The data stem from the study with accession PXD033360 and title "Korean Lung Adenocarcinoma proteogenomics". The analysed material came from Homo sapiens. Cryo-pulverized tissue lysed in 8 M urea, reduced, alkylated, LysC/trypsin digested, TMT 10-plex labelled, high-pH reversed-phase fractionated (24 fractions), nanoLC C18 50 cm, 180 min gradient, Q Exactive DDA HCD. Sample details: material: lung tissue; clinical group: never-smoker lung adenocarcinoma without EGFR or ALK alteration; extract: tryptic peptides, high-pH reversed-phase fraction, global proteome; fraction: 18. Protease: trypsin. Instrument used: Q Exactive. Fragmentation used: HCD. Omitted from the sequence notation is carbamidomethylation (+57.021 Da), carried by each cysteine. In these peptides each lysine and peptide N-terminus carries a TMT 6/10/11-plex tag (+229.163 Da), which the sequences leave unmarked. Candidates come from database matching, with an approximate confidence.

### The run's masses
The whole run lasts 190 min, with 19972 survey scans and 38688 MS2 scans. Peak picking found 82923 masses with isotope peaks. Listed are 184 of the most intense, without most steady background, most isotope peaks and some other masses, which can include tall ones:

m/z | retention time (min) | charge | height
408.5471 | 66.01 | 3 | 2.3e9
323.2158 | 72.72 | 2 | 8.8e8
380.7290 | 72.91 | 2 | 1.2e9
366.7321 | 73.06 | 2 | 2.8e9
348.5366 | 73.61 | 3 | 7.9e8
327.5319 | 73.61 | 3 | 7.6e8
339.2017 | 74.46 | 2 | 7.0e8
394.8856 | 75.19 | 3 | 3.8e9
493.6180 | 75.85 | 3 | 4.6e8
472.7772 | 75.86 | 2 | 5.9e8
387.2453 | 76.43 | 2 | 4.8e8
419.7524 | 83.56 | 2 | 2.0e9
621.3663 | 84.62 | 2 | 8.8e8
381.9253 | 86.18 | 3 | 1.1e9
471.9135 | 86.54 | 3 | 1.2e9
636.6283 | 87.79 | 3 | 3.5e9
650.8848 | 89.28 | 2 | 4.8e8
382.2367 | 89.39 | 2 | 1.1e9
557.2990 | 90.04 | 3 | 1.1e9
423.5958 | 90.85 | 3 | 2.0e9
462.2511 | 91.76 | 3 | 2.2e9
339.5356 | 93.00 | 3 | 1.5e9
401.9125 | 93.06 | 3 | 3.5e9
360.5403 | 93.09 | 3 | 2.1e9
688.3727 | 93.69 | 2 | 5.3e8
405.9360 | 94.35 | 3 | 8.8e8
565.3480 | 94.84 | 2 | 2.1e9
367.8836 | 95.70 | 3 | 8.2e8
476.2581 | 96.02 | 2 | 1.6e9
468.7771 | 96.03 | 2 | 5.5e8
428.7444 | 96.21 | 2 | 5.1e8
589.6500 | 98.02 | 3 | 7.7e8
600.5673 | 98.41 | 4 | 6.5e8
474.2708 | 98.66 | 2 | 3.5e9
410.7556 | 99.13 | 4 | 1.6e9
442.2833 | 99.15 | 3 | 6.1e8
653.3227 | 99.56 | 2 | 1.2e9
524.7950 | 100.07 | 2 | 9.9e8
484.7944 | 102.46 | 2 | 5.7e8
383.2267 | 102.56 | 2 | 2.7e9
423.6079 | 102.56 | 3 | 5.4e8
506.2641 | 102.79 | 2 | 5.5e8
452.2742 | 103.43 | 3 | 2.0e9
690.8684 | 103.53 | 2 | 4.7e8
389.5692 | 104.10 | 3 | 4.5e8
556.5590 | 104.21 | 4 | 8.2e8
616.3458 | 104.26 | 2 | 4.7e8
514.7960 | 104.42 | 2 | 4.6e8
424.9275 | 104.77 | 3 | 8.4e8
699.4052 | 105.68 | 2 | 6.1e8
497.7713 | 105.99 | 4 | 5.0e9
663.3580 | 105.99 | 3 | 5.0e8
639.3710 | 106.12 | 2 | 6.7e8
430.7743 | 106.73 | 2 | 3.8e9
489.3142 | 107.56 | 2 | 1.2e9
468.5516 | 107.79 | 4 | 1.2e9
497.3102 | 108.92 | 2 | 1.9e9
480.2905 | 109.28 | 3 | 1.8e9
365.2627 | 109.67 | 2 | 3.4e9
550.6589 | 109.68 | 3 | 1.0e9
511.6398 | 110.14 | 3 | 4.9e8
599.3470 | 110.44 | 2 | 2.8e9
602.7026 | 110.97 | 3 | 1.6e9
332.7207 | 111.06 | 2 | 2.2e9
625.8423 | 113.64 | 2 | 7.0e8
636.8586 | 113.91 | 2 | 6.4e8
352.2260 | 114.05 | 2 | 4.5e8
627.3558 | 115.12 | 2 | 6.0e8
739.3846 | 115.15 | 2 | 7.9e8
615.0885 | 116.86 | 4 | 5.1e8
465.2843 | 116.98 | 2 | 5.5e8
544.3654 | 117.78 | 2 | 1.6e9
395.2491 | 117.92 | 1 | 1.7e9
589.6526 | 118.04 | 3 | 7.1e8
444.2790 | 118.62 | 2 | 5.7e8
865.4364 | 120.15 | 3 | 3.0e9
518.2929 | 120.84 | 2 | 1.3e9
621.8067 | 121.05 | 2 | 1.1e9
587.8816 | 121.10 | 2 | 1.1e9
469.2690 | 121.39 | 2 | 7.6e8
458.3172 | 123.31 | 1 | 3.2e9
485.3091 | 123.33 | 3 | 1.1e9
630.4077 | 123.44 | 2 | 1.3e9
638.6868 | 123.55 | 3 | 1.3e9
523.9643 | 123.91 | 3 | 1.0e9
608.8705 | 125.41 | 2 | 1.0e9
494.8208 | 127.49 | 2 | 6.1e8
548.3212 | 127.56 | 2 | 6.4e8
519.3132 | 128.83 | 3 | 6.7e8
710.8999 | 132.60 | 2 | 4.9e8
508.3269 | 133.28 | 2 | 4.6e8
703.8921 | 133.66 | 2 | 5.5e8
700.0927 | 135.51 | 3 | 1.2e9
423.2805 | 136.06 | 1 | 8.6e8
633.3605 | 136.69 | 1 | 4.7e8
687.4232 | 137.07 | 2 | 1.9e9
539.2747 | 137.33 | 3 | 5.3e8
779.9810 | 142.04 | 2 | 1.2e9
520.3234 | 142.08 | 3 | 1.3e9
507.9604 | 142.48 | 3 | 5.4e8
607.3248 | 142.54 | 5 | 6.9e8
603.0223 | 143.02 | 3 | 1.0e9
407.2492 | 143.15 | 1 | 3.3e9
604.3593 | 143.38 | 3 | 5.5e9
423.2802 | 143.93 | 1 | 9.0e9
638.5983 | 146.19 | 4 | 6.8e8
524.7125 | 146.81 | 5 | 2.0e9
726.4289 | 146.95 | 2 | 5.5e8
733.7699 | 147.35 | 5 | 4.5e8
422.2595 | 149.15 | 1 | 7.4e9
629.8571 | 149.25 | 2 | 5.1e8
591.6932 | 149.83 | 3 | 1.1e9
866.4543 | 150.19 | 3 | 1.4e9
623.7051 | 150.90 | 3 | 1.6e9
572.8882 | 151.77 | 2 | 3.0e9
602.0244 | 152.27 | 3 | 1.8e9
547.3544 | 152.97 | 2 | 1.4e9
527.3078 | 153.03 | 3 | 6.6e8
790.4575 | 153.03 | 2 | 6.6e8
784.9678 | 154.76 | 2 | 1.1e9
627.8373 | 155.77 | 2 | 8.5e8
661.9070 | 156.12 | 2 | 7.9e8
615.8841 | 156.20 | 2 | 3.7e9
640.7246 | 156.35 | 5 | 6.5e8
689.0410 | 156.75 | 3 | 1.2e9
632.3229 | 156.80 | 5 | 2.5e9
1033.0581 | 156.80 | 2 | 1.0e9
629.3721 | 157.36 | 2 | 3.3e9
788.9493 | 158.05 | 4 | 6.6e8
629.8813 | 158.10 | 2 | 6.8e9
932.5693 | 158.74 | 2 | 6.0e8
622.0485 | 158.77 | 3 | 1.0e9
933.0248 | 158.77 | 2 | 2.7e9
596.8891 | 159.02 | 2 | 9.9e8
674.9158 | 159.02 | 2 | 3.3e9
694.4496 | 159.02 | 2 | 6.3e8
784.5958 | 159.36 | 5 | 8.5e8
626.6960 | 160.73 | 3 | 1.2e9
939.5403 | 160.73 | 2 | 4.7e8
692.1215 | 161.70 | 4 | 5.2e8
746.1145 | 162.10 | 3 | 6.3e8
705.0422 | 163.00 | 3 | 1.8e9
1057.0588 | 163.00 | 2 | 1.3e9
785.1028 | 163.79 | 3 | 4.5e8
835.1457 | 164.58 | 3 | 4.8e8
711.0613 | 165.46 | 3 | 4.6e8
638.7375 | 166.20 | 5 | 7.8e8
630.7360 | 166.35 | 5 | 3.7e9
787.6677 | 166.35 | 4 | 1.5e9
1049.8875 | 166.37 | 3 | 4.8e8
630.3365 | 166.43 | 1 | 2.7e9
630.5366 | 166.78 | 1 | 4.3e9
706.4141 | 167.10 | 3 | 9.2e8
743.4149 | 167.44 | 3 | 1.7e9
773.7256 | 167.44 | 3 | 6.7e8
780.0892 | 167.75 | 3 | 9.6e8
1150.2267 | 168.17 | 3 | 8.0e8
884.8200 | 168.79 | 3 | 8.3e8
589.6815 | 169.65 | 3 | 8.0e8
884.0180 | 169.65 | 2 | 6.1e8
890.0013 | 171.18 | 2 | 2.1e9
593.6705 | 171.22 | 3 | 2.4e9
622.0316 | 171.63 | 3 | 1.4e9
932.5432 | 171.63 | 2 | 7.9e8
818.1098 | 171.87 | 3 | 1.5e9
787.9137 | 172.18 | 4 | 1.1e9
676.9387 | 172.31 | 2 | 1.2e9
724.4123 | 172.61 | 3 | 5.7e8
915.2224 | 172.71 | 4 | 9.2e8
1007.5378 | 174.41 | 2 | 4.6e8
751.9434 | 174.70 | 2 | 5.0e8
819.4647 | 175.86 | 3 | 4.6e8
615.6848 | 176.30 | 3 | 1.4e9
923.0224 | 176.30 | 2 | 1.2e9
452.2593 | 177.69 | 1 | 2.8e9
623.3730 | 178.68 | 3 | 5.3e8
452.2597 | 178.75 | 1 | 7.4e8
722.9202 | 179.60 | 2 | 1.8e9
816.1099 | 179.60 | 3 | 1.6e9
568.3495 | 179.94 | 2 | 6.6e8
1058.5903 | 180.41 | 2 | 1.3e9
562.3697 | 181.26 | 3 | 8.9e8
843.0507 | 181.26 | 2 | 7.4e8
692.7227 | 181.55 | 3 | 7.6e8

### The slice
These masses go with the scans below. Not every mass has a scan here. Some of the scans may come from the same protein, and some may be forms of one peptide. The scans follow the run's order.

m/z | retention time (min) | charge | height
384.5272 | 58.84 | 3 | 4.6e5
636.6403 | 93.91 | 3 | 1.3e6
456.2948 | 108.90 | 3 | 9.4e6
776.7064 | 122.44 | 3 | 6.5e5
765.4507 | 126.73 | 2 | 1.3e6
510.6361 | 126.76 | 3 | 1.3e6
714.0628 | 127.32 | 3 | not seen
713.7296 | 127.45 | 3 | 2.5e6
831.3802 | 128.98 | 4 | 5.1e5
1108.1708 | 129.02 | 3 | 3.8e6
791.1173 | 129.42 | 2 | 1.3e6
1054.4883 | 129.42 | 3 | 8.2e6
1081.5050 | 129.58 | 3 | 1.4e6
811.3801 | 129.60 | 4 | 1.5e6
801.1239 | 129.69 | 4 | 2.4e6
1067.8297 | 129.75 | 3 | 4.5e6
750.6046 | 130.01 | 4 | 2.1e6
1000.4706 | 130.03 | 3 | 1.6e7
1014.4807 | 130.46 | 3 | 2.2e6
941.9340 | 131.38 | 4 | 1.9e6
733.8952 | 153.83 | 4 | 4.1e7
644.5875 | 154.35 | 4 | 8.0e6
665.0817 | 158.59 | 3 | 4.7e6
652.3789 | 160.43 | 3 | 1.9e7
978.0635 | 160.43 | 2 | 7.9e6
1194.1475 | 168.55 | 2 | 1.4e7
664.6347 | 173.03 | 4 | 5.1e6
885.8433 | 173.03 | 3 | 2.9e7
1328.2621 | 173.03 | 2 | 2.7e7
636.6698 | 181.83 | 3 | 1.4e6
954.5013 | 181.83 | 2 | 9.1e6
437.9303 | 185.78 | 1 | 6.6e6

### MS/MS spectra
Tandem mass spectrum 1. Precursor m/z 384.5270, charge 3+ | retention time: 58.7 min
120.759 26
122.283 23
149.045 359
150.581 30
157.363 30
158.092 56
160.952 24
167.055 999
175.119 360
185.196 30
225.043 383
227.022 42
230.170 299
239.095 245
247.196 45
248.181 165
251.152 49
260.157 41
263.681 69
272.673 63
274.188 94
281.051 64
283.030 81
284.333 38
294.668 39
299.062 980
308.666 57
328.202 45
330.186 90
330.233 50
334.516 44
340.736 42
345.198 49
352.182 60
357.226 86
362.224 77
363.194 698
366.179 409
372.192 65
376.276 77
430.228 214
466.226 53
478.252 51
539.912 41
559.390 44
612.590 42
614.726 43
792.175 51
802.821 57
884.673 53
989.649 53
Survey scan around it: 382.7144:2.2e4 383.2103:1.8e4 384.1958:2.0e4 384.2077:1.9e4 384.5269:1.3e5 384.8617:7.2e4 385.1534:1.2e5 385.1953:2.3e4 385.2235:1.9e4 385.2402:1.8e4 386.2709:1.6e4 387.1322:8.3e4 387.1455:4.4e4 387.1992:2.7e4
Candidate: DRDDM[+15.9949]VR
Assignment confidence: likely, 80%
Close rivals: n/a
Fragment assignments: 175.12 (y1); 274.19 (y2); 345.20 (b1); 251.15 (b2 2+); 308.67 (b3 2+); 366.18 (b4 2+); 158.09 (y1-NH3); 357.23 (y3-CH4SO); 363.19 (p-CH4SO 3+); 230.17 (intact tag)

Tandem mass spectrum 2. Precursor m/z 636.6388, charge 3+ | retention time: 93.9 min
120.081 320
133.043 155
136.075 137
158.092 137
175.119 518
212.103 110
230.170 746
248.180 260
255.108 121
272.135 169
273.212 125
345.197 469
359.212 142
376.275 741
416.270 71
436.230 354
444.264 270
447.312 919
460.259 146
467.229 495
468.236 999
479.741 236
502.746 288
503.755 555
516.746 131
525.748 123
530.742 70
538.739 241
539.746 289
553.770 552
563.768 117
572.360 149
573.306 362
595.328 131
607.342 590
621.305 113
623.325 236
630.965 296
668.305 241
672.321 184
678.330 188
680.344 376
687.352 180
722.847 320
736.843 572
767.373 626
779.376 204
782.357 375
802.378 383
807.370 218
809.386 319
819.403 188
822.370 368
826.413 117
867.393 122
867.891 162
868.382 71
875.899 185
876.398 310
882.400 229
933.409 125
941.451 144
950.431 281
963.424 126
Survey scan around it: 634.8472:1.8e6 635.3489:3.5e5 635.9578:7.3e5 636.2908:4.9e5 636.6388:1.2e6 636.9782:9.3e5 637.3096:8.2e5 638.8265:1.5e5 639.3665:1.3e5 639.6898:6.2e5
Candidate: DVENDRQGEAEFNR
Assignment confidence: near certain, 99%
Close rivals: n/a
Fragment assignments: 175.12 (y1); 436.23 (y3); 822.37 (y7); 950.43 (y8); 553.77 (y9 2+); 668.31 (y11 2+); 782.36 (y13 2+); 345.20 (b1); 444.26 (b2); 573.31 (b3); 687.35 (b4); 802.38 (b5); 479.74 (b6 2+); 672.32 (b10 2+); 736.84 (b11 2+); 867.39 (b13 2+); 158.09 (y1-NH3); 272.14 (y2-NH3); 933.41 (y8-NH3); 941.45 (b6-NH3); 563.77 (b8-NH3 2+); 416.27 (a2); 630.97 (p-NH3 3+); 120.08 (immonium F); 230.17 (intact tag); 867.89 (b13 2+ 13C)

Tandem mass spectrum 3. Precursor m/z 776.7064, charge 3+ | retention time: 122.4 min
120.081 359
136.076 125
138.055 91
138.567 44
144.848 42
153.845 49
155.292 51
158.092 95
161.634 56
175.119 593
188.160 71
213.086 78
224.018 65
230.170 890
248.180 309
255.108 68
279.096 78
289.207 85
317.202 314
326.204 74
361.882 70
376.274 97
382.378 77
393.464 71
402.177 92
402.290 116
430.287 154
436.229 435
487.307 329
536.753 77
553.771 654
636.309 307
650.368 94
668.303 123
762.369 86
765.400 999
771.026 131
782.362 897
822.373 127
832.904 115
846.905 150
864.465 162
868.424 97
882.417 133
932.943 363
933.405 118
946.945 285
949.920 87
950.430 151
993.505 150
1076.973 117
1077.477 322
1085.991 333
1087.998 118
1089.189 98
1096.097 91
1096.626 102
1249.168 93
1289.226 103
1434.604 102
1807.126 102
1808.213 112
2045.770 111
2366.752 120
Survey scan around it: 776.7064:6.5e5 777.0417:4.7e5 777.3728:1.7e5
Compared with scan 2, the neutral mass is about 420.20 Da heavier. Shared peaks include that scan's y1, y3, y7, y8, y9 2+, y11 2+ and y13 2+. Moved by the same mass, divided by the ion's charge: that scan's b1 to 765.40 (b5 here), b2 to 864.47 (b6 here), b3 to 993.51 (b7 here), b10 2+ to 882.42 (b14 2+ here), b11 2+ to 946.95 (b15 2+ here).
Candidate: SLGYDVENDRQGEAEFNR
Assignment confidence: near certain, 99%
Close rivals: n/a
Fragment assignments: 175.12 (y1); 436.23 (y3); 636.31 (y5); 822.37 (y7); 950.43 (y8); 553.77 (y9 2+); 668.30 (y11 2+); 782.36 (y13 2+); 949.92 (y16 2+); 317.20 (b1); 430.29 (b2); 487.31 (b3); 650.37 (b4); 765.40 (b5); 864.47 (b6); 993.51 (b7); 846.91 (b13 2+); 882.42 (b14 2+); 946.95 (b15 2+); 158.09 (y1-NH3); 933.41 (y8-NH3); 289.21 (a1); 402.29 (a2); 771.03 (p-NH3 3+); 279.10 (int. YD); 120.08 (immonium F); 136.08 (immonium Y); 230.17 (intact tag)

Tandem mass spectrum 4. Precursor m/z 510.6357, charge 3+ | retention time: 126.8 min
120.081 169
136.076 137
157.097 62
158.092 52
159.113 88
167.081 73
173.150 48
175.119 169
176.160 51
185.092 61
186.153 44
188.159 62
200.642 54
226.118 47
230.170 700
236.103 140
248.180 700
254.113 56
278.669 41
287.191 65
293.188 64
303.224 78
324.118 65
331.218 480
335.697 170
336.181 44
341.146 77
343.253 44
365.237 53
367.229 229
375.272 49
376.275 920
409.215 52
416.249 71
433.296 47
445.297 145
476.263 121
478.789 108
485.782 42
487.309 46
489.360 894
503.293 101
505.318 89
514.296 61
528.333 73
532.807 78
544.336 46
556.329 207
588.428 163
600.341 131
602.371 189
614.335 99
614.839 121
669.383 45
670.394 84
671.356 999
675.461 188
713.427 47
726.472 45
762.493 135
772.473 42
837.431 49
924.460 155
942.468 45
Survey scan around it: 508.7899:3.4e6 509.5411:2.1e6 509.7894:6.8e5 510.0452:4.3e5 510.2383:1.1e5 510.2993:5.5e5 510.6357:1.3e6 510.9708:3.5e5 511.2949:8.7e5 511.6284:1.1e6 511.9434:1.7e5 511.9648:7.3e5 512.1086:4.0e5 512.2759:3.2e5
Candidate: TPQDPSSVLK
Assignment confidence: near certain, 99%
Close rivals: n/a
Fragment assignments: 376.28 (y1); 489.36 (y2); 588.43 (y3); 675.46 (y4); 762.49 (y5); 600.34 (y9 2+); 331.22 (b1); 556.33 (b3); 671.36 (b4); 942.47 (b7); 478.79 (y7-H2O 2+); 837.43 (b6-H2O); 924.46 (b7-H2O); 303.22 (a1); 528.33 (a3); 157.10 (int. PS-CO); 167.08 (int. PS-H2O); 185.09 (int. PS); 226.12 (int. PQ); 341.15 (int. PQD); 230.17 (intact tag)

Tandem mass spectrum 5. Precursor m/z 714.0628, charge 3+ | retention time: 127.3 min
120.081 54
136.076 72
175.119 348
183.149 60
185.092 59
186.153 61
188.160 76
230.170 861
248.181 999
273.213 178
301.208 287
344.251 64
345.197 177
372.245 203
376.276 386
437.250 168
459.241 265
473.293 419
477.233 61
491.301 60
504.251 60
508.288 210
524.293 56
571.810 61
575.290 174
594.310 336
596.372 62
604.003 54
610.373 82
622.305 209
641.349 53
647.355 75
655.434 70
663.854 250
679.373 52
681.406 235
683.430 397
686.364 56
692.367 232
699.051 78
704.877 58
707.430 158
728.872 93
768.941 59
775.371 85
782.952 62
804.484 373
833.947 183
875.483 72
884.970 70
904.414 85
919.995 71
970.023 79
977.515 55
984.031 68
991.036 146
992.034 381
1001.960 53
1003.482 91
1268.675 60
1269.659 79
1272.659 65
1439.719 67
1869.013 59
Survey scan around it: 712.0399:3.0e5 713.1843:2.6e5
Candidate: AATPLPSLRVEAEAGGSGAR via the M+1 peak
Assignment confidence: near certain, 99%
Close rivals: n/a
Fragment assignments: 175.12 (y1); 504.25 (y6); 575.29 (y7); 775.37 (y9); 904.41 (y10); 1003.48 (y11); 1272.66 (y13); 833.95 (y17 2+); 920.00 (y19 2+); 301.21 (b1); 372.25 (b2); 473.29 (b3); 683.43 (b5); 782.95 (b13 2+); 875.48 (b16 2+); 1439.72 (y15-NH3); 273.21 (a1); 344.25 (a2); 655.43 (a5); 230.17 (intact tag)

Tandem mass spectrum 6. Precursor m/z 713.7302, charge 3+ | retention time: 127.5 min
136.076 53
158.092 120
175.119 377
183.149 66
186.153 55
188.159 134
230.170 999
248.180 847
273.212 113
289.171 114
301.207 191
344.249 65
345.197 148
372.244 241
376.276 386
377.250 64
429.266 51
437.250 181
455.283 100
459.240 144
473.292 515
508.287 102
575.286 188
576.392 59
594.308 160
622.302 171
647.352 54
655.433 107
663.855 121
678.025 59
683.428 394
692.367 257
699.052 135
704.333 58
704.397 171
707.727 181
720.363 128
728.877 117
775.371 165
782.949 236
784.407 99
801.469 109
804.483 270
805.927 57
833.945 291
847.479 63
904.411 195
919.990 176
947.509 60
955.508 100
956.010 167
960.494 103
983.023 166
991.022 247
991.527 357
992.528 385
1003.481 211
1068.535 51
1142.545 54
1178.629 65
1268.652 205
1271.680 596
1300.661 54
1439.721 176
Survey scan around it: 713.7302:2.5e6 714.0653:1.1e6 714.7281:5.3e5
Candidate: AATPLPSLRVEAEAGGSGAR
Assignment confidence: near certain, 99%
Close rivals: n/a
Fragment assignments: 175.12 (y1); 575.29 (y7); 704.33 (y8); 775.37 (y9); 904.41 (y10); 1003.48 (y11); 728.88 (y15 2+); 833.95 (y17 2+); 919.99 (y19 2+); 301.21 (b1); 372.24 (b2); 473.29 (b3); 683.43 (b5); 782.95 (b13 2+); 947.51 (b18 2+); 158.09 (y1-NH3); 1142.55 (y12-NH3); 1439.72 (y15-NH3); 720.36 (y15-NH3 2+); 455.28 (b3-H2O); 273.21 (a1); 344.25 (a2); 655.43 (a5); 707.73 (p-H2O 3+); 230.17 (intact tag)

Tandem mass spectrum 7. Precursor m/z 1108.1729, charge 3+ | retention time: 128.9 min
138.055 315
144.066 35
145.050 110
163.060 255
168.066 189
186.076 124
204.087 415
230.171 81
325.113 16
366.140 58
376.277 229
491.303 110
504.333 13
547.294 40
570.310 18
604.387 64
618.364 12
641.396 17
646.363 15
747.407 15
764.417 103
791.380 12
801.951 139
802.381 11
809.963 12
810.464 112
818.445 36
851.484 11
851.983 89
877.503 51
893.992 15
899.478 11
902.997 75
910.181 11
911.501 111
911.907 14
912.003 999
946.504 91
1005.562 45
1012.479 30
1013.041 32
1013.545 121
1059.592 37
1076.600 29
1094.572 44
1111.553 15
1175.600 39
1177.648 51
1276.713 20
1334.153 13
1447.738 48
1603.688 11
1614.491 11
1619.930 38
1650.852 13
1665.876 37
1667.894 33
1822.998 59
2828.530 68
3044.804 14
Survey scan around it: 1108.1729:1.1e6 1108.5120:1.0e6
Candidate: N[+1702.5813]VTAQICIDK
Assignment confidence: very likely, 90%
Close rivals: n/a
Fragment assignments: 376.28 (y1); 491.30 (y2); 604.39 (y3); 764.42 (y4); 877.50 (y5); 1005.56 (y6); 1076.60 (y7); 1177.65 (y8); 1276.71 (y9); 138.06 (oxonium HexNAc fragment); 144.07 (oxonium HexNAc fragment); 168.07 (oxonium HexNAc-2H2O); 186.08 (oxonium HexNAc-H2O); 204.09 (oxonium HexNAc); 366.14 (oxonium HexHexNAc); 810.46 (Y0 2+); 912.00 (Y1 2+); 1013.55 (Y2 2+); 1094.57 (Y3 2+); 1175.60 (Y4 2+); 1619.93 (Y0); 1823.00 (Y1); 230.17 (intact tag)

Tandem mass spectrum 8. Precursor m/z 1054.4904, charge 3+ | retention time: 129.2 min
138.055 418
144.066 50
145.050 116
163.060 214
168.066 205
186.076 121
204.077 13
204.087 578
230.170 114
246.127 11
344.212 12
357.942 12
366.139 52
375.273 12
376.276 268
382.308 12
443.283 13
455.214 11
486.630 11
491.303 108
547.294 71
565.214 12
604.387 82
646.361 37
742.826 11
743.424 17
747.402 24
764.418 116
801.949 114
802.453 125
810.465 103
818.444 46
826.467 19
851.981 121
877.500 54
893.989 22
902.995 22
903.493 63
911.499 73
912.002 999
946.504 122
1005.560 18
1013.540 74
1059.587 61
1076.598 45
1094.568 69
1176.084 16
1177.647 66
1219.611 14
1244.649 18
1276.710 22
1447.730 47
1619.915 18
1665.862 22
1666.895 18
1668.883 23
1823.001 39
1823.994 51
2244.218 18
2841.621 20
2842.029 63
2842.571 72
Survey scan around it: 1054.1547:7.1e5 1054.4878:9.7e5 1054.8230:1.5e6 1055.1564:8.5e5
Candidate: N[+1540.5285]VTAQICIDK via the M+1 peak
Assignment confidence: very likely, 90%
Close rivals: n/a
Fragment assignments: 376.28 (y1); 491.30 (y2); 604.39 (y3); 764.42 (y4); 877.50 (y5); 1005.56 (y6); 1076.60 (y7); 1177.65 (y8); 1276.71 (y9); 344.21 (b1); 443.28 (b2); 743.42 (b5); 1244.65 (b9); 138.06 (oxonium HexNAc fragment); 144.07 (oxonium HexNAc fragment); 168.07 (oxonium HexNAc-2H2O); 186.08 (oxonium HexNAc-H2O); 204.09 (oxonium HexNAc); 366.14 (oxonium HexHexNAc); 810.47 (Y0 2+); 912.00 (Y1 2+); 1013.54 (Y2 2+); 1094.57 (Y3 2+); 1619.92 (Y0); 1823.00 (Y1); 230.17 (intact tag); 1823.99 (Y1 13C)

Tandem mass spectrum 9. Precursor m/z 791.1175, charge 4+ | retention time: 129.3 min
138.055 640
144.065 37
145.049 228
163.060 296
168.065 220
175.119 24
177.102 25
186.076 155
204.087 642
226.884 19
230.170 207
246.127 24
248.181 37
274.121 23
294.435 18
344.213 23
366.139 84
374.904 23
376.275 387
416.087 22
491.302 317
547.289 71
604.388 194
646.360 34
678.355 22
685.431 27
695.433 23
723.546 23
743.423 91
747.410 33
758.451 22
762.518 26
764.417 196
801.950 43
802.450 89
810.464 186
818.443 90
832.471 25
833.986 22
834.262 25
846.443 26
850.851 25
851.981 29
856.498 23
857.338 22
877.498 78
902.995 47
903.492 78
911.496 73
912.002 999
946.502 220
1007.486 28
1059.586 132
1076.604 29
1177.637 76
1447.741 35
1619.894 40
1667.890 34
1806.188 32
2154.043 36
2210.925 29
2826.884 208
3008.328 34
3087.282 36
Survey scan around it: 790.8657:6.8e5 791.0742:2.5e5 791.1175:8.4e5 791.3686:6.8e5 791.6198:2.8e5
Candidate: N[+1540.5285]VTAQICIDK via the M+1 peak
Assignment confidence: very likely, 90%
Close rivals: n/a
Fragment assignments: 376.28 (y1); 491.30 (y2); 604.39 (y3); 764.42 (y4); 877.50 (y5); 1076.60 (y7); 1177.64 (y8); 344.21 (b1); 743.42 (b5); 856.50 (b6); 138.06 (oxonium HexNAc fragment); 144.07 (oxonium HexNAc fragment); 168.07 (oxonium HexNAc-2H2O); 186.08 (oxonium HexNAc-H2O); 204.09 (oxonium HexNAc); 366.14 (oxonium HexHexNAc); 810.46 (Y0 2+); 912.00 (Y1 2+); 246.13 (int. IC-CO); 274.12 (int. IC); 230.17 (intact tag)

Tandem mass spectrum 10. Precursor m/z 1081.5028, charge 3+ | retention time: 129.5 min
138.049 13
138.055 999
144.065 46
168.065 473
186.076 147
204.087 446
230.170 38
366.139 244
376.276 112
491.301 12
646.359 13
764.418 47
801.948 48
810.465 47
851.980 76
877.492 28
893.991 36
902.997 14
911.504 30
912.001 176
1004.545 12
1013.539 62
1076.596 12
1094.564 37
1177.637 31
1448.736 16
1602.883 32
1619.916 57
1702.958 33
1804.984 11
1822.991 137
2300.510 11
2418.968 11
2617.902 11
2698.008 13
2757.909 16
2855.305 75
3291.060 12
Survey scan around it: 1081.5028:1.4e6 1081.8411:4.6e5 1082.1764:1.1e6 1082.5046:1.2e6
Candidate: N[+1622.5816]VTAQICIDK
Assignment confidence: very likely, 90%
Close rivals: n/a
Fragment assignments: 376.28 (y1); 491.30 (y2); 764.42 (y4); 877.49 (y5); 1076.60 (y7); 1177.64 (y8); 138.06 (oxonium HexNAc fragment); 144.07 (oxonium HexNAc fragment); 168.07 (oxonium HexNAc-2H2O); 186.08 (oxonium HexNAc-H2O); 204.09 (oxonium HexNAc); 366.14 (oxonium HexHexNAc); 810.47 (Y0 2+); 912.00 (Y1 2+); 1013.54 (Y2 2+); 1094.56 (Y3 2+); 1619.92 (Y0); 1822.99 (Y1); 230.17 (intact tag)

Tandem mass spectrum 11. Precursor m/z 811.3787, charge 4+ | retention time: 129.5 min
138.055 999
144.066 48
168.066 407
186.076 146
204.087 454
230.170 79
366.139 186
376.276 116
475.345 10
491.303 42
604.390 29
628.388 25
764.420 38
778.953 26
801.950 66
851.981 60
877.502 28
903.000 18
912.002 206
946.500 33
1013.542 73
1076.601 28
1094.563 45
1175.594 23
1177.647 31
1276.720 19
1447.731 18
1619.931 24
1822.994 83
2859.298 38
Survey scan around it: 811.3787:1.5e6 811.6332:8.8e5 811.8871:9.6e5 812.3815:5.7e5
Candidate: N[+1622.5816]VTAQICIDK
Assignment confidence: very likely, 90%
Close rivals: n/a
Fragment assignments: 376.28 (y1); 491.30 (y2); 604.39 (y3); 764.42 (y4); 877.50 (y5); 1076.60 (y7); 1177.65 (y8); 1276.72 (y9); 138.06 (oxonium HexNAc fragment); 144.07 (oxonium HexNAc fragment); 168.07 (oxonium HexNAc-2H2O); 186.08 (oxonium HexNAc-H2O); 204.09 (oxonium HexNAc); 366.14 (oxonium HexHexNAc); 912.00 (Y1 2+); 1013.54 (Y2 2+); 1094.56 (Y3 2+); 1175.59 (Y4 2+); 1619.93 (Y0); 1822.99 (Y1); 230.17 (intact tag)

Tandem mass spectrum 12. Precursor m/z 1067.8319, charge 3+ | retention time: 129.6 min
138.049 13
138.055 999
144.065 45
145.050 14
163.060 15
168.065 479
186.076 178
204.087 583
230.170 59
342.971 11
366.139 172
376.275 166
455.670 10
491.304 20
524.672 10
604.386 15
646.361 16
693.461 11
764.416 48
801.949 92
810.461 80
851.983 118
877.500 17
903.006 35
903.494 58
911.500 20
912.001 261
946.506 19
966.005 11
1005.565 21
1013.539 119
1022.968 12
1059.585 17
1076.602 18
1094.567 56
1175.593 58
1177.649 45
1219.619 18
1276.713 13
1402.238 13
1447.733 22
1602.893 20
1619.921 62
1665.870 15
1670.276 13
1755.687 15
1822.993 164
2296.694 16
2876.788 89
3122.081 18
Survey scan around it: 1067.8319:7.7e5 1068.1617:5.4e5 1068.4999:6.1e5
Candidate: N[+1581.5551]VTAQICIDK
Assignment confidence: very likely, 90%
Close rivals: n/a
Fragment assignments: 376.28 (y1); 491.30 (y2); 604.39 (y3); 764.42 (y4); 877.50 (y5); 1005.57 (y6); 1076.60 (y7); 1177.65 (y8); 1276.71 (y9); 138.06 (oxonium HexNAc fragment); 144.07 (oxonium HexNAc fragment); 168.07 (oxonium HexNAc-2H2O); 186.08 (oxonium HexNAc-H2O); 204.09 (oxonium HexNAc); 366.14 (oxonium HexHexNAc); 810.46 (Y0 2+); 912.00 (Y1 2+); 1013.54 (Y2 2+); 1094.57 (Y3 2+); 1175.59 (Y4 2+); 1619.92 (Y0); 1822.99 (Y1); 230.17 (intact tag)

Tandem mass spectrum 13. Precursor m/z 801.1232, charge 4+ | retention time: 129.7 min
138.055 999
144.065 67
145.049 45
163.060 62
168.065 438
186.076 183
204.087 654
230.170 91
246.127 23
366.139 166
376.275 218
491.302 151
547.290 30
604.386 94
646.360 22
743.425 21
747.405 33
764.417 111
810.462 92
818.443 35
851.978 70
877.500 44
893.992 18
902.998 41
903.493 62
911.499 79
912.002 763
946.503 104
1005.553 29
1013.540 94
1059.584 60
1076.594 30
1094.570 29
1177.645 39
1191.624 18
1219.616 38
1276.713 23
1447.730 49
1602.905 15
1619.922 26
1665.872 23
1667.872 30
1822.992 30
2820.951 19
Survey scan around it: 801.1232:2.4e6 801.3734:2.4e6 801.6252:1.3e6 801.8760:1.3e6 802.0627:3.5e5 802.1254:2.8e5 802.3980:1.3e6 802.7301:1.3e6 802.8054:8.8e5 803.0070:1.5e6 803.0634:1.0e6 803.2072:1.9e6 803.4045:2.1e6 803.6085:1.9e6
Candidate: N[+1581.5551]VTAQICIDK
Assignment confidence: very likely, 90%
Close rivals: n/a
Fragment assignments: 376.28 (y1); 491.30 (y2); 604.39 (y3); 764.42 (y4); 877.50 (y5); 1005.55 (y6); 1076.59 (y7); 1177.65 (y8); 1276.71 (y9); 743.43 (b5); 138.06 (oxonium HexNAc fragment); 144.07 (oxonium HexNAc fragment); 168.07 (oxonium HexNAc-2H2O); 186.08 (oxonium HexNAc-H2O); 204.09 (oxonium HexNAc); 366.14 (oxonium HexHexNAc); 810.46 (Y0 2+); 912.00 (Y1 2+); 1013.54 (Y2 2+); 1094.57 (Y3 2+); 1619.92 (Y0); 1822.99 (Y1); 230.17 (intact tag)

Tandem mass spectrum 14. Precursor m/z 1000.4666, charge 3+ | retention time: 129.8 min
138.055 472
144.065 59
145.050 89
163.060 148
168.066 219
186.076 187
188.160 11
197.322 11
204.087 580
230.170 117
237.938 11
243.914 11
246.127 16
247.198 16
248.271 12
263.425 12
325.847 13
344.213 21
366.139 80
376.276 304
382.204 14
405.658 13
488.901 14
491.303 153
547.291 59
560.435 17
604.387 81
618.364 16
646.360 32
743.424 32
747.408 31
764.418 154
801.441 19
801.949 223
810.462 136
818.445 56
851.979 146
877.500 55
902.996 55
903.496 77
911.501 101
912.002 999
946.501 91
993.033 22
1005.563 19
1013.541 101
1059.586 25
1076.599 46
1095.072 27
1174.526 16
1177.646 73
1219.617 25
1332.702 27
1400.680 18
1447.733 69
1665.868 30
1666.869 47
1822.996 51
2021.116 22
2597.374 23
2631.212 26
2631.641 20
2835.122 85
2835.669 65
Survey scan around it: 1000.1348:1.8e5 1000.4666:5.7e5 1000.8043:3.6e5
Candidate: N[+1378.4757]VTAQICIDK via the M+1 peak
Assignment confidence: very likely, 90%
Close rivals: n/a
Fragment assignments: 376.28 (y1); 491.30 (y2); 604.39 (y3); 764.42 (y4); 877.50 (y5); 1005.56 (y6); 1076.60 (y7); 1177.65 (y8); 344.21 (b1); 743.42 (b5); 138.06 (oxonium HexNAc fragment); 144.07 (oxonium HexNAc fragment); 168.07 (oxonium HexNAc-2H2O); 186.08 (oxonium HexNAc-H2O); 204.09 (oxonium HexNAc); 366.14 (oxonium HexHexNAc); 810.46 (Y0 2+); 912.00 (Y1 2+); 1013.54 (Y2 2+); 1823.00 (Y1); 230.17 (intact tag)

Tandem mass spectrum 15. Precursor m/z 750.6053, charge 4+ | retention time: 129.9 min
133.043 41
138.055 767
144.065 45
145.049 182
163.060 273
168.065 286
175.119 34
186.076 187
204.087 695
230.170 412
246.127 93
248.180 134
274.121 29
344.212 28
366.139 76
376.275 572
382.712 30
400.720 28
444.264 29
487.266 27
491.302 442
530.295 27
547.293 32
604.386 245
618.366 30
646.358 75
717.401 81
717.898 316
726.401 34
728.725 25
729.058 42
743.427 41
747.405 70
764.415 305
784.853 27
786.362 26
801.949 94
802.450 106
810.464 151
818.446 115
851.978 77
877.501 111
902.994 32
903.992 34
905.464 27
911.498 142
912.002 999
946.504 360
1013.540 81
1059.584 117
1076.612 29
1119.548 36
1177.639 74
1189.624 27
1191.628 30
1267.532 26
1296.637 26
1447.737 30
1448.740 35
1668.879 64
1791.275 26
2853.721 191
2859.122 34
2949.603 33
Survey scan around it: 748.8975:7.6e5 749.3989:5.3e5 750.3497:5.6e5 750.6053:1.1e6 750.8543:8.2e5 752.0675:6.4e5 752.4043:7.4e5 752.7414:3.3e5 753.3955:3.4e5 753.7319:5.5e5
Candidate: N[+1378.4757]VTAQICIDK via the M+1 peak
Assignment confidence: very likely, 90%
Close rivals: n/a
Fragment assignments: 376.28 (y1); 491.30 (y2); 604.39 (y3); 764.42 (y4); 382.71 (y4 2+); 877.50 (y5); 1177.64 (y8); 344.21 (b1); 743.43 (b5); 726.40 (b5-NH3); 138.06 (oxonium HexNAc fragment); 144.07 (oxonium HexNAc fragment); 168.07 (oxonium HexNAc-2H2O); 186.08 (oxonium HexNAc-H2O); 204.09 (oxonium HexNAc); 366.14 (oxonium HexHexNAc); 810.46 (Y0 2+); 912.00 (Y1 2+); 1013.54 (Y2 2+); 246.13 (int. IC-CO); 274.12 (int. IC); 133.04 (immonium C(cam)); 230.17 (intact tag)

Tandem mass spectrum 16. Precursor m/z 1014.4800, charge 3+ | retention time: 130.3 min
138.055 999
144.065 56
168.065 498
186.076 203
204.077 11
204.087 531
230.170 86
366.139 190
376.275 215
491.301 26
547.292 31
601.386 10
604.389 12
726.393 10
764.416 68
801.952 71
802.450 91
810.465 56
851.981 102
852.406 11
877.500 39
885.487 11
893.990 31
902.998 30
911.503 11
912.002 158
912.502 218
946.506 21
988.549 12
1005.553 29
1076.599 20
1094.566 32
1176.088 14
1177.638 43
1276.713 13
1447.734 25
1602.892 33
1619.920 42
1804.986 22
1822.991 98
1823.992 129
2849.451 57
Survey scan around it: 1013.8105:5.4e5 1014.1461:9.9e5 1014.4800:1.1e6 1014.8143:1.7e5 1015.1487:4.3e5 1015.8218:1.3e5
Candidate: N[+1419.5022]VTAQICIDK via the M+2 peak
Assignment confidence: very likely, 90%
Close rivals: n/a
Fragment assignments: 376.28 (y1); 491.30 (y2); 604.39 (y3); 764.42 (y4); 877.50 (y5); 1005.55 (y6); 1076.60 (y7); 1177.64 (y8); 1276.71 (y9); 726.39 (b5-NH3); 138.06 (oxonium HexNAc fragment); 144.07 (oxonium HexNAc fragment); 168.07 (oxonium HexNAc-2H2O); 186.08 (oxonium HexNAc-H2O); 204.09 (oxonium HexNAc); 366.14 (oxonium HexHexNAc); 810.47 (Y0 2+); 912.00 (Y1 2+); 1094.57 (Y3 2+); 1619.92 (Y0); 1822.99 (Y1); 230.17 (intact tag); 912.50 (Y1 2+ 13C); 1823.99 (Y1 13C)

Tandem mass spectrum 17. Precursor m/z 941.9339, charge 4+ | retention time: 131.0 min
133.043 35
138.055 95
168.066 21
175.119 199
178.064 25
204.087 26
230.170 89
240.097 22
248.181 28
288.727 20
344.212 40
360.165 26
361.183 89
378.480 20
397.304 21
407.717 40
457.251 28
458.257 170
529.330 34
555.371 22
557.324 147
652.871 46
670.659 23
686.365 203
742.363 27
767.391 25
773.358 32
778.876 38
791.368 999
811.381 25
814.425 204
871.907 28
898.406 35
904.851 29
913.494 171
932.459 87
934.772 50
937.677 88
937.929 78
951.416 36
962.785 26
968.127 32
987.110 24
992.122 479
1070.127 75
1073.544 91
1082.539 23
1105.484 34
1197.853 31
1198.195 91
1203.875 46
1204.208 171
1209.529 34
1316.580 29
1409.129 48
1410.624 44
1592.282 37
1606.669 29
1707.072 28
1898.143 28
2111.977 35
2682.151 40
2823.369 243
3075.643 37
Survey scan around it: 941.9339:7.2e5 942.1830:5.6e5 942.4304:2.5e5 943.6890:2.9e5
Candidate: NNVEQVCCSFECQPARGPP[+15.9949]GLRGDPGFEGER
Assignment confidence: long shot, 35%
Close rivals: n/a
Fragment assignments: 175.12 (y1); 361.18 (y3); 791.37 (y7); 778.88 (y15 2+); 951.42 (y25 3+); 344.21 (b1); 458.26 (b2); 557.32 (b3); 686.37 (b4); 814.43 (b5); 913.49 (b6); 934.77 (b22 3+); 992.12 (b24 3+); 773.36 (y7-H2O); 932.46 (y18-NH3 2+); 529.33 (a3); 937.68 (p-NH3 4+); 133.04 (immonium C(cam)); 230.17 (intact tag); 937.93 (p-NH3 4+ 13C)

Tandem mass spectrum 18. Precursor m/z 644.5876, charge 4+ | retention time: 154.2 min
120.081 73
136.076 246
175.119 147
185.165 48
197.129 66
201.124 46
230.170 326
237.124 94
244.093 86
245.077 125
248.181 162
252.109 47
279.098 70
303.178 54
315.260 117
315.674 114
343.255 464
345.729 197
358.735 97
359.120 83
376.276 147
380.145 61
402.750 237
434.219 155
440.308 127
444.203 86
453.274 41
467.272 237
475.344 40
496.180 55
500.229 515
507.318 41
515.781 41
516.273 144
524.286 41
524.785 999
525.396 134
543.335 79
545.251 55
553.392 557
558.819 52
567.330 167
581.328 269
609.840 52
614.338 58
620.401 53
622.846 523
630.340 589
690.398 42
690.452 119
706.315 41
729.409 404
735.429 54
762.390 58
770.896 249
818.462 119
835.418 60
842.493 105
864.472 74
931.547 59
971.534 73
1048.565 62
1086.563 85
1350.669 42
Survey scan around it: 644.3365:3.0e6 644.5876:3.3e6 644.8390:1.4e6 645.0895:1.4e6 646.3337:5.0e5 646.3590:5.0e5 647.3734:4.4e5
Candidate: IPIHNEDITYDELVLM[+15.9949]MQR
Assignment confidence: very likely, 85%
Close rivals: n/a
Fragment assignments: 175.12 (y1); 303.18 (y2); 434.22 (y3); 343.26 (b1); 440.31 (b2); 553.39 (b3); 690.45 (b4); 345.73 (b4 2+); 402.75 (b5 2+); 467.27 (b6 2+); 1048.57 (b7); 524.79 (b7 2+); 581.33 (b8 2+); 770.90 (b11 2+); 835.42 (b12 2+); 630.34 (y5-CH4SO); 729.41 (y6-CH4SO); 842.49 (y7-CH4SO); 971.53 (y8-CH4SO); 1086.56 (y9-CH4SO); 1350.67 (y11-CH4SO); 515.78 (b7-H2O 2+); 516.27 (b7-NH3 2+); 622.85 (b9-H2O 2+); 762.39 (b11-NH3 2+); 315.26 (a1); 525.40 (a3); 244.09 (int. NE); 245.08 (int. ED); 252.11 (int. HN); 279.10 (int. YD); 359.12 (int. NED); 380.15 (int. TYD); 496.18 (int. HNED); 706.32 (int. PIHNED); 136.08 (immonium Y); 230.17 (intact tag)

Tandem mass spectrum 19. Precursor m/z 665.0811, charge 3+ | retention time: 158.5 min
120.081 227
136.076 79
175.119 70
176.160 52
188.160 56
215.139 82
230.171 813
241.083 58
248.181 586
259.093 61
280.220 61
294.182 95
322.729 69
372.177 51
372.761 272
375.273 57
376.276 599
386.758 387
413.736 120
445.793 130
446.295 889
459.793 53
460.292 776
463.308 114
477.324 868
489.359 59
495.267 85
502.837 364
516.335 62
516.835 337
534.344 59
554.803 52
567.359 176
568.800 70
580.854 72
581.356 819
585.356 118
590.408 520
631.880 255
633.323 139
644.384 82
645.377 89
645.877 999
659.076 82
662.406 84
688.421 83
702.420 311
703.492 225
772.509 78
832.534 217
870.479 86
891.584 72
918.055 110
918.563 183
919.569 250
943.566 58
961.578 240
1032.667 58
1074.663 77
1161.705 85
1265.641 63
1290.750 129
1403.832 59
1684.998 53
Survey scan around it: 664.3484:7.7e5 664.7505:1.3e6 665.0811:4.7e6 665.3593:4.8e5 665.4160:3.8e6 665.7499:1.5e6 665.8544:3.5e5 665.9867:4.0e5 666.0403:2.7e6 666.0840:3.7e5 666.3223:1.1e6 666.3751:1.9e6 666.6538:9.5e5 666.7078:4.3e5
Candidate: KGQFIEELITK
Assignment confidence: near certain, 99%
Close rivals: n/a
Fragment assignments: 376.28 (y1); 477.32 (y2); 590.41 (y3); 703.49 (y4); 832.53 (y5); 961.58 (y6); 1074.66 (y7); 322.73 (b2 2+); 772.51 (b3); 386.76 (b3 2+); 460.29 (b4 2+); 1032.67 (b5); 516.84 (b5 2+); 1161.71 (b6); 581.36 (b6 2+); 1290.75 (b7); 645.88 (b7 2+); 1403.83 (b8); 702.42 (b8 2+); 943.57 (y6-H2O); 659.08 (p-H2O 3+); 215.14 (int. IT); 241.08 (int. EE-H2O); 259.09 (int. EE); 372.18 (int. IEE); 120.08 (immonium F); 230.17 (intact tag)

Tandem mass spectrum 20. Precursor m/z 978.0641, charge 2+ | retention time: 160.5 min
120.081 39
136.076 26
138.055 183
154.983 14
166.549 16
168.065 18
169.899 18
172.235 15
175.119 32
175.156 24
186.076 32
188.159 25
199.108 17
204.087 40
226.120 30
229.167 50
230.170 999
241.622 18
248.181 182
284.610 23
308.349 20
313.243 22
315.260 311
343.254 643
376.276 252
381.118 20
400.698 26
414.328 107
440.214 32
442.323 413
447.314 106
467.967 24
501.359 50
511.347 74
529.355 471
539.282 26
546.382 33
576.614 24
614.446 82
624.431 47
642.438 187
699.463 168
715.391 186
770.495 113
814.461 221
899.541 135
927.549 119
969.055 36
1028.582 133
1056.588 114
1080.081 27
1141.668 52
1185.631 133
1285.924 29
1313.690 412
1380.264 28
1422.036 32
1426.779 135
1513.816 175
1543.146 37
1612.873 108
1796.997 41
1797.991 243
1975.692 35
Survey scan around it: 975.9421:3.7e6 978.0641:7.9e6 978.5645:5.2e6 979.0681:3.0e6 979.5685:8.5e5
Candidate: LVSIGAEEIVD[-18.0106]GNAK
Assignment confidence: very likely, 85%
Close rivals: n/a
Fragment assignments: 376.28 (y1); 447.31 (y2); 715.39 (y5); 814.46 (y6); 927.55 (y7); 1056.59 (y8); 1185.63 (y9); 1313.69 (y11); 1426.78 (y12); 1513.82 (y13); 1612.87 (y14); 343.25 (b1); 442.32 (b2); 529.36 (b3); 642.44 (b4); 699.46 (b5); 770.50 (b6); 899.54 (b7); 1028.58 (b8); 1141.67 (b9); 511.35 (b3-H2O); 624.43 (b4-H2O); 315.26 (a1); 414.33 (a2); 501.36 (a3); 614.45 (a4); 969.06 (p-H2O 2+); 230.17 (intact tag)

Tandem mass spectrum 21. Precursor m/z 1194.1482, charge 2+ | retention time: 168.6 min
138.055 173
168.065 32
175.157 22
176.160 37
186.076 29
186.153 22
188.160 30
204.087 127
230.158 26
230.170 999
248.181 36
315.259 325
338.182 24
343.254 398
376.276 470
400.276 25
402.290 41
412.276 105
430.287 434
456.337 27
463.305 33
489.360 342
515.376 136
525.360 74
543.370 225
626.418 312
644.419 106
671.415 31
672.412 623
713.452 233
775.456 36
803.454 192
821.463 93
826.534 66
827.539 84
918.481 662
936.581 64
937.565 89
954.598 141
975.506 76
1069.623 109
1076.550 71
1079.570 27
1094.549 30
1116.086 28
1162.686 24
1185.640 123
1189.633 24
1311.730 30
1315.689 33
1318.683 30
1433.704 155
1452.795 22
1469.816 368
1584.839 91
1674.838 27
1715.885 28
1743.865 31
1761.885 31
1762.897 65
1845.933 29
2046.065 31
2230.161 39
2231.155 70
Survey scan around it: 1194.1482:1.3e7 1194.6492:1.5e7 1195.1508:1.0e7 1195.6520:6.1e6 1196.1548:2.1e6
Candidate: ISIEMN[+0.9840]GTLEDQLSHLK
Assignment confidence: near certain, 99%
Close rivals: n/a
Fragment assignments: 376.28 (y1); 489.36 (y2); 626.42 (y3); 713.45 (y4); 826.53 (y5); 954.60 (y6); 1069.62 (y7); 1469.82 (y11); 1584.84 (y12); 1715.89 (y13); 343.25 (b1); 430.29 (b2); 543.37 (b3); 672.41 (b4); 803.45 (b5); 918.48 (b6); 975.51 (b7); 1076.55 (b8); 1189.63 (b9); 1318.68 (b10); 1433.70 (b11); 1674.84 (b13); 1761.89 (b14); 936.58 (y6-H2O); 937.57 (y6-NH3); 1452.80 (y11-NH3); 412.28 (b2-H2O); 525.36 (b3-H2O); 1743.87 (b14-H2O); 315.26 (a1); 402.29 (a2); 515.38 (a3); 644.42 (a4); 775.46 (a5); 1185.64 (p-NH3 2+); 338.18 (int. LSH); 230.17 (intact tag); 1762.90 (b14 13C)

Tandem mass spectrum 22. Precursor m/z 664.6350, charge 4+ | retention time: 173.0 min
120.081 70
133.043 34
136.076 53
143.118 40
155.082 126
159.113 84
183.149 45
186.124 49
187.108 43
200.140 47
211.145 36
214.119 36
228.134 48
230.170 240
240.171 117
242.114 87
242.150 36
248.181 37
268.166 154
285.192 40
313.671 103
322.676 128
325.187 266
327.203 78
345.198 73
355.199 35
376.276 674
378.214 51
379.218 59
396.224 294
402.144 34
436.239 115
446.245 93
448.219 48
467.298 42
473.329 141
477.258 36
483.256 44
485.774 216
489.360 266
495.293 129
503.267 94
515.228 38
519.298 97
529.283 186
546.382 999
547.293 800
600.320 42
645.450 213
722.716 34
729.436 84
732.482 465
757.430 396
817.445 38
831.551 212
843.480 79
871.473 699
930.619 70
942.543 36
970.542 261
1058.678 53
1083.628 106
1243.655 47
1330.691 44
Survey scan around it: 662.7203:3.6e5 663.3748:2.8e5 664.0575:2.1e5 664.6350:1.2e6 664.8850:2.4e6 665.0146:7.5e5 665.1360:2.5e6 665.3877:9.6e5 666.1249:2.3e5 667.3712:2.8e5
Candidate: DTTPLNVLCSPGIQVVSVGIK
Assignment confidence: near certain, 99%
Close rivals: n/a
Fragment assignments: 376.28 (y1); 489.36 (y2); 546.38 (y3); 645.45 (y4); 732.48 (y5); 831.55 (y6); 930.62 (y7); 1058.68 (y8); 345.20 (b1); 446.25 (b2); 547.29 (b3); 757.43 (b5); 871.47 (b6); 970.54 (b7); 1083.63 (b8); 1243.66 (b9); 1330.69 (b10); 529.28 (b3-H2O); 519.30 (a3); 729.44 (a5); 843.48 (a6); 942.54 (a7); 155.08 (int. PG); 159.11 (int. VS-CO); 183.15 (int. PL-CO); 186.12 (int. NV-CO); 187.11 (int. VS); 200.14 (int. LN-CO); 211.15 (int. PL); 214.12 (int. NV); 228.13 (int. LN); 242.11 (int. SPG); 242.15 (int. IQ); 268.17 (int. PGI); 325.19 (int. PLN); 327.20 (int. LNV); 355.20 (int. SPGI); 396.22 (int. PGIQ); 402.14 (int. CSPG); 495.29 (int. PGIQV); 133.04 (immonium C(cam)); 230.17 (intact tag)

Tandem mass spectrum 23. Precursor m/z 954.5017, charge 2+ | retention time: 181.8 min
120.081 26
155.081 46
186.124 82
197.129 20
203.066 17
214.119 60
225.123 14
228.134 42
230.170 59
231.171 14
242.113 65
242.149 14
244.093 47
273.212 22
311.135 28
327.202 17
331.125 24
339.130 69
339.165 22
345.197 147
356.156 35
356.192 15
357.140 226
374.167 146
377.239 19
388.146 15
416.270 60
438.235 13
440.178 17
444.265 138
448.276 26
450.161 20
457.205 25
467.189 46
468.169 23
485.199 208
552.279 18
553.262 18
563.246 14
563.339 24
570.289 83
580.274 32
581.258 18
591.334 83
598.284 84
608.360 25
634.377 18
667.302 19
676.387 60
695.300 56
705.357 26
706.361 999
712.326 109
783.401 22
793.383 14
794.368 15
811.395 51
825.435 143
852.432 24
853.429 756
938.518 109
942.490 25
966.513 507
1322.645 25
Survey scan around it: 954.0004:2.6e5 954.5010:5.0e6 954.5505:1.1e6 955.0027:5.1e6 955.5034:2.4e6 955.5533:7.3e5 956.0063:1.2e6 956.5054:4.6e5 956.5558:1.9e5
Candidate: DVFDFIPGSDQLNVI
Assignment confidence: near certain, 99%
Close rivals: n/a
Fragment assignments: 231.17 (y2); 942.49 (y9); 345.20 (b1); 444.27 (b2); 591.33 (b3); 706.36 (b4); 853.43 (b5); 966.51 (b6); 1322.65 (b10); 327.20 (y3-H2O); 416.27 (a2); 563.34 (a3); 825.44 (a5); 938.52 (a6); 155.08 (int. PG); 186.12 (int. NV-CO); 203.07 (int. SD); 214.12 (int. NV); 228.13 (int. LN); 242.11 (int. PGS); 242.15 (int. QL); 244.09 (int. DQ); 331.13 (int. SDQ); 356.19 (int. QLN); 357.14 (int. PGSD); 388.15 (int. GSDQ); 485.20 (int. PGSDQ); 598.28 (int. PGSDQL); 120.08 (immonium F); 230.17 (intact tag)

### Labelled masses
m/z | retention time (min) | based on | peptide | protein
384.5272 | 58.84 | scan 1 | DRDDM[+15.9949]VR (uncertain) | ATP2B4 (or a close relative), if the peptide is right
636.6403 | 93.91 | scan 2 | DVENDRQGEAEFNR | ACTN4
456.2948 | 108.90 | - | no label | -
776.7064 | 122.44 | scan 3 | SLGYDVENDRQGEAEFNR | ACTN4
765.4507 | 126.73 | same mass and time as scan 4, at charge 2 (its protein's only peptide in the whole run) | TPQDPSSVLK | GNL1 (rests on one peptide)
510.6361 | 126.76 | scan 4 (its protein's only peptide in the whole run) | TPQDPSSVLK | GNL1 (rests on one peptide)
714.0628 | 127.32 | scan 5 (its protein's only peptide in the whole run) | AATPLPSLRVEAEAGGSGAR via the M+1 peak | TSC22D4 (rests on one peptide)
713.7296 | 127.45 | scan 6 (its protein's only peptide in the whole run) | AATPLPSLRVEAEAGGSGAR | TSC22D4 (rests on one peptide)
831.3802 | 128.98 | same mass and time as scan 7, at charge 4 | N[+1702.5813]VTAQICIDK | COL6A1
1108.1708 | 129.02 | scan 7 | N[+1702.5813]VTAQICIDK | COL6A1
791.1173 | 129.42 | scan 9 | N[+1540.5285]VTAQICIDK via the M+1 peak | COL6A1
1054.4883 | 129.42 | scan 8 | N[+1540.5285]VTAQICIDK via the M+1 peak | COL6A1
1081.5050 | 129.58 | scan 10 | N[+1622.5816]VTAQICIDK | COL6A1
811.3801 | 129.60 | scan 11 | N[+1622.5816]VTAQICIDK | COL6A1
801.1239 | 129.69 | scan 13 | N[+1581.5551]VTAQICIDK | COL6A1
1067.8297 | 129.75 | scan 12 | N[+1581.5551]VTAQICIDK | COL6A1
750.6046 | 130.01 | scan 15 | N[+1378.4757]VTAQICIDK via the M+1 peak | COL6A1
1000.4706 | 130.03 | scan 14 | N[+1378.4757]VTAQICIDK via the M+1 peak | COL6A1
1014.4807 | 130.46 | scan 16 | N[+1419.5022]VTAQICIDK via the M+2 peak | COL6A1
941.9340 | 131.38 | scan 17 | NNVEQVCCSFECQPARGPP[+15.9949]GLRGDPGFEGER (only a guess) | COL6A1, if the peptide is right
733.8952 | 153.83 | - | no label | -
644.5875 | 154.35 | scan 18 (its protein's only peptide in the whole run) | IPIHNEDITYDELVLM[+15.9949]MQR | TFG (rests on one peptide)
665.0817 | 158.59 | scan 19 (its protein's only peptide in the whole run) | KGQFIEELITK | TRIP4 (rests on one peptide)
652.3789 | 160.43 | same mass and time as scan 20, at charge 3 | LVSIGAEEIVD[-18.0106]GNAK | ACTN4
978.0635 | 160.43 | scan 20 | LVSIGAEEIVD[-18.0106]GNAK | ACTN4
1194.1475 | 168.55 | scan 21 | ISIEMN[+0.9840]GTLEDQLSHLK | ACTN4
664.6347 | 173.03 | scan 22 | DTTPLNVLCSPGIQVVSVGIK | COL6A1
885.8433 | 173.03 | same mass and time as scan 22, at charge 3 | DTTPLNVLCSPGIQVVSVGIK | COL6A1
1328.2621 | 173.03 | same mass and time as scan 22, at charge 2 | DTTPLNVLCSPGIQVVSVGIK | COL6A1
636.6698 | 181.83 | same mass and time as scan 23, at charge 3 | DVFDFIPGSDQLNVI | COL6A1
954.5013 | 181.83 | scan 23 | DVFDFIPGSDQLNVI | COL6A1
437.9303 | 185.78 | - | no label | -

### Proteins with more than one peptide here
- Scans 2, 3, 20 and 21: 4 peptides of Alpha-actinin-4 (ACTN4, O43707). These scans cover residues 126-140, 675-691 and 796-813 of its 911 residues.
- Scans 7, 8, 9, 10, 11, 12, 13, 14, 15, 16, 22 and 23: 3 peptides of Collagen alpha-1(VI) chain (COL6A1, P12109). These scans cover residues 737-772 and 804-813 of its 1028 residues. Scan 17 may belong here too.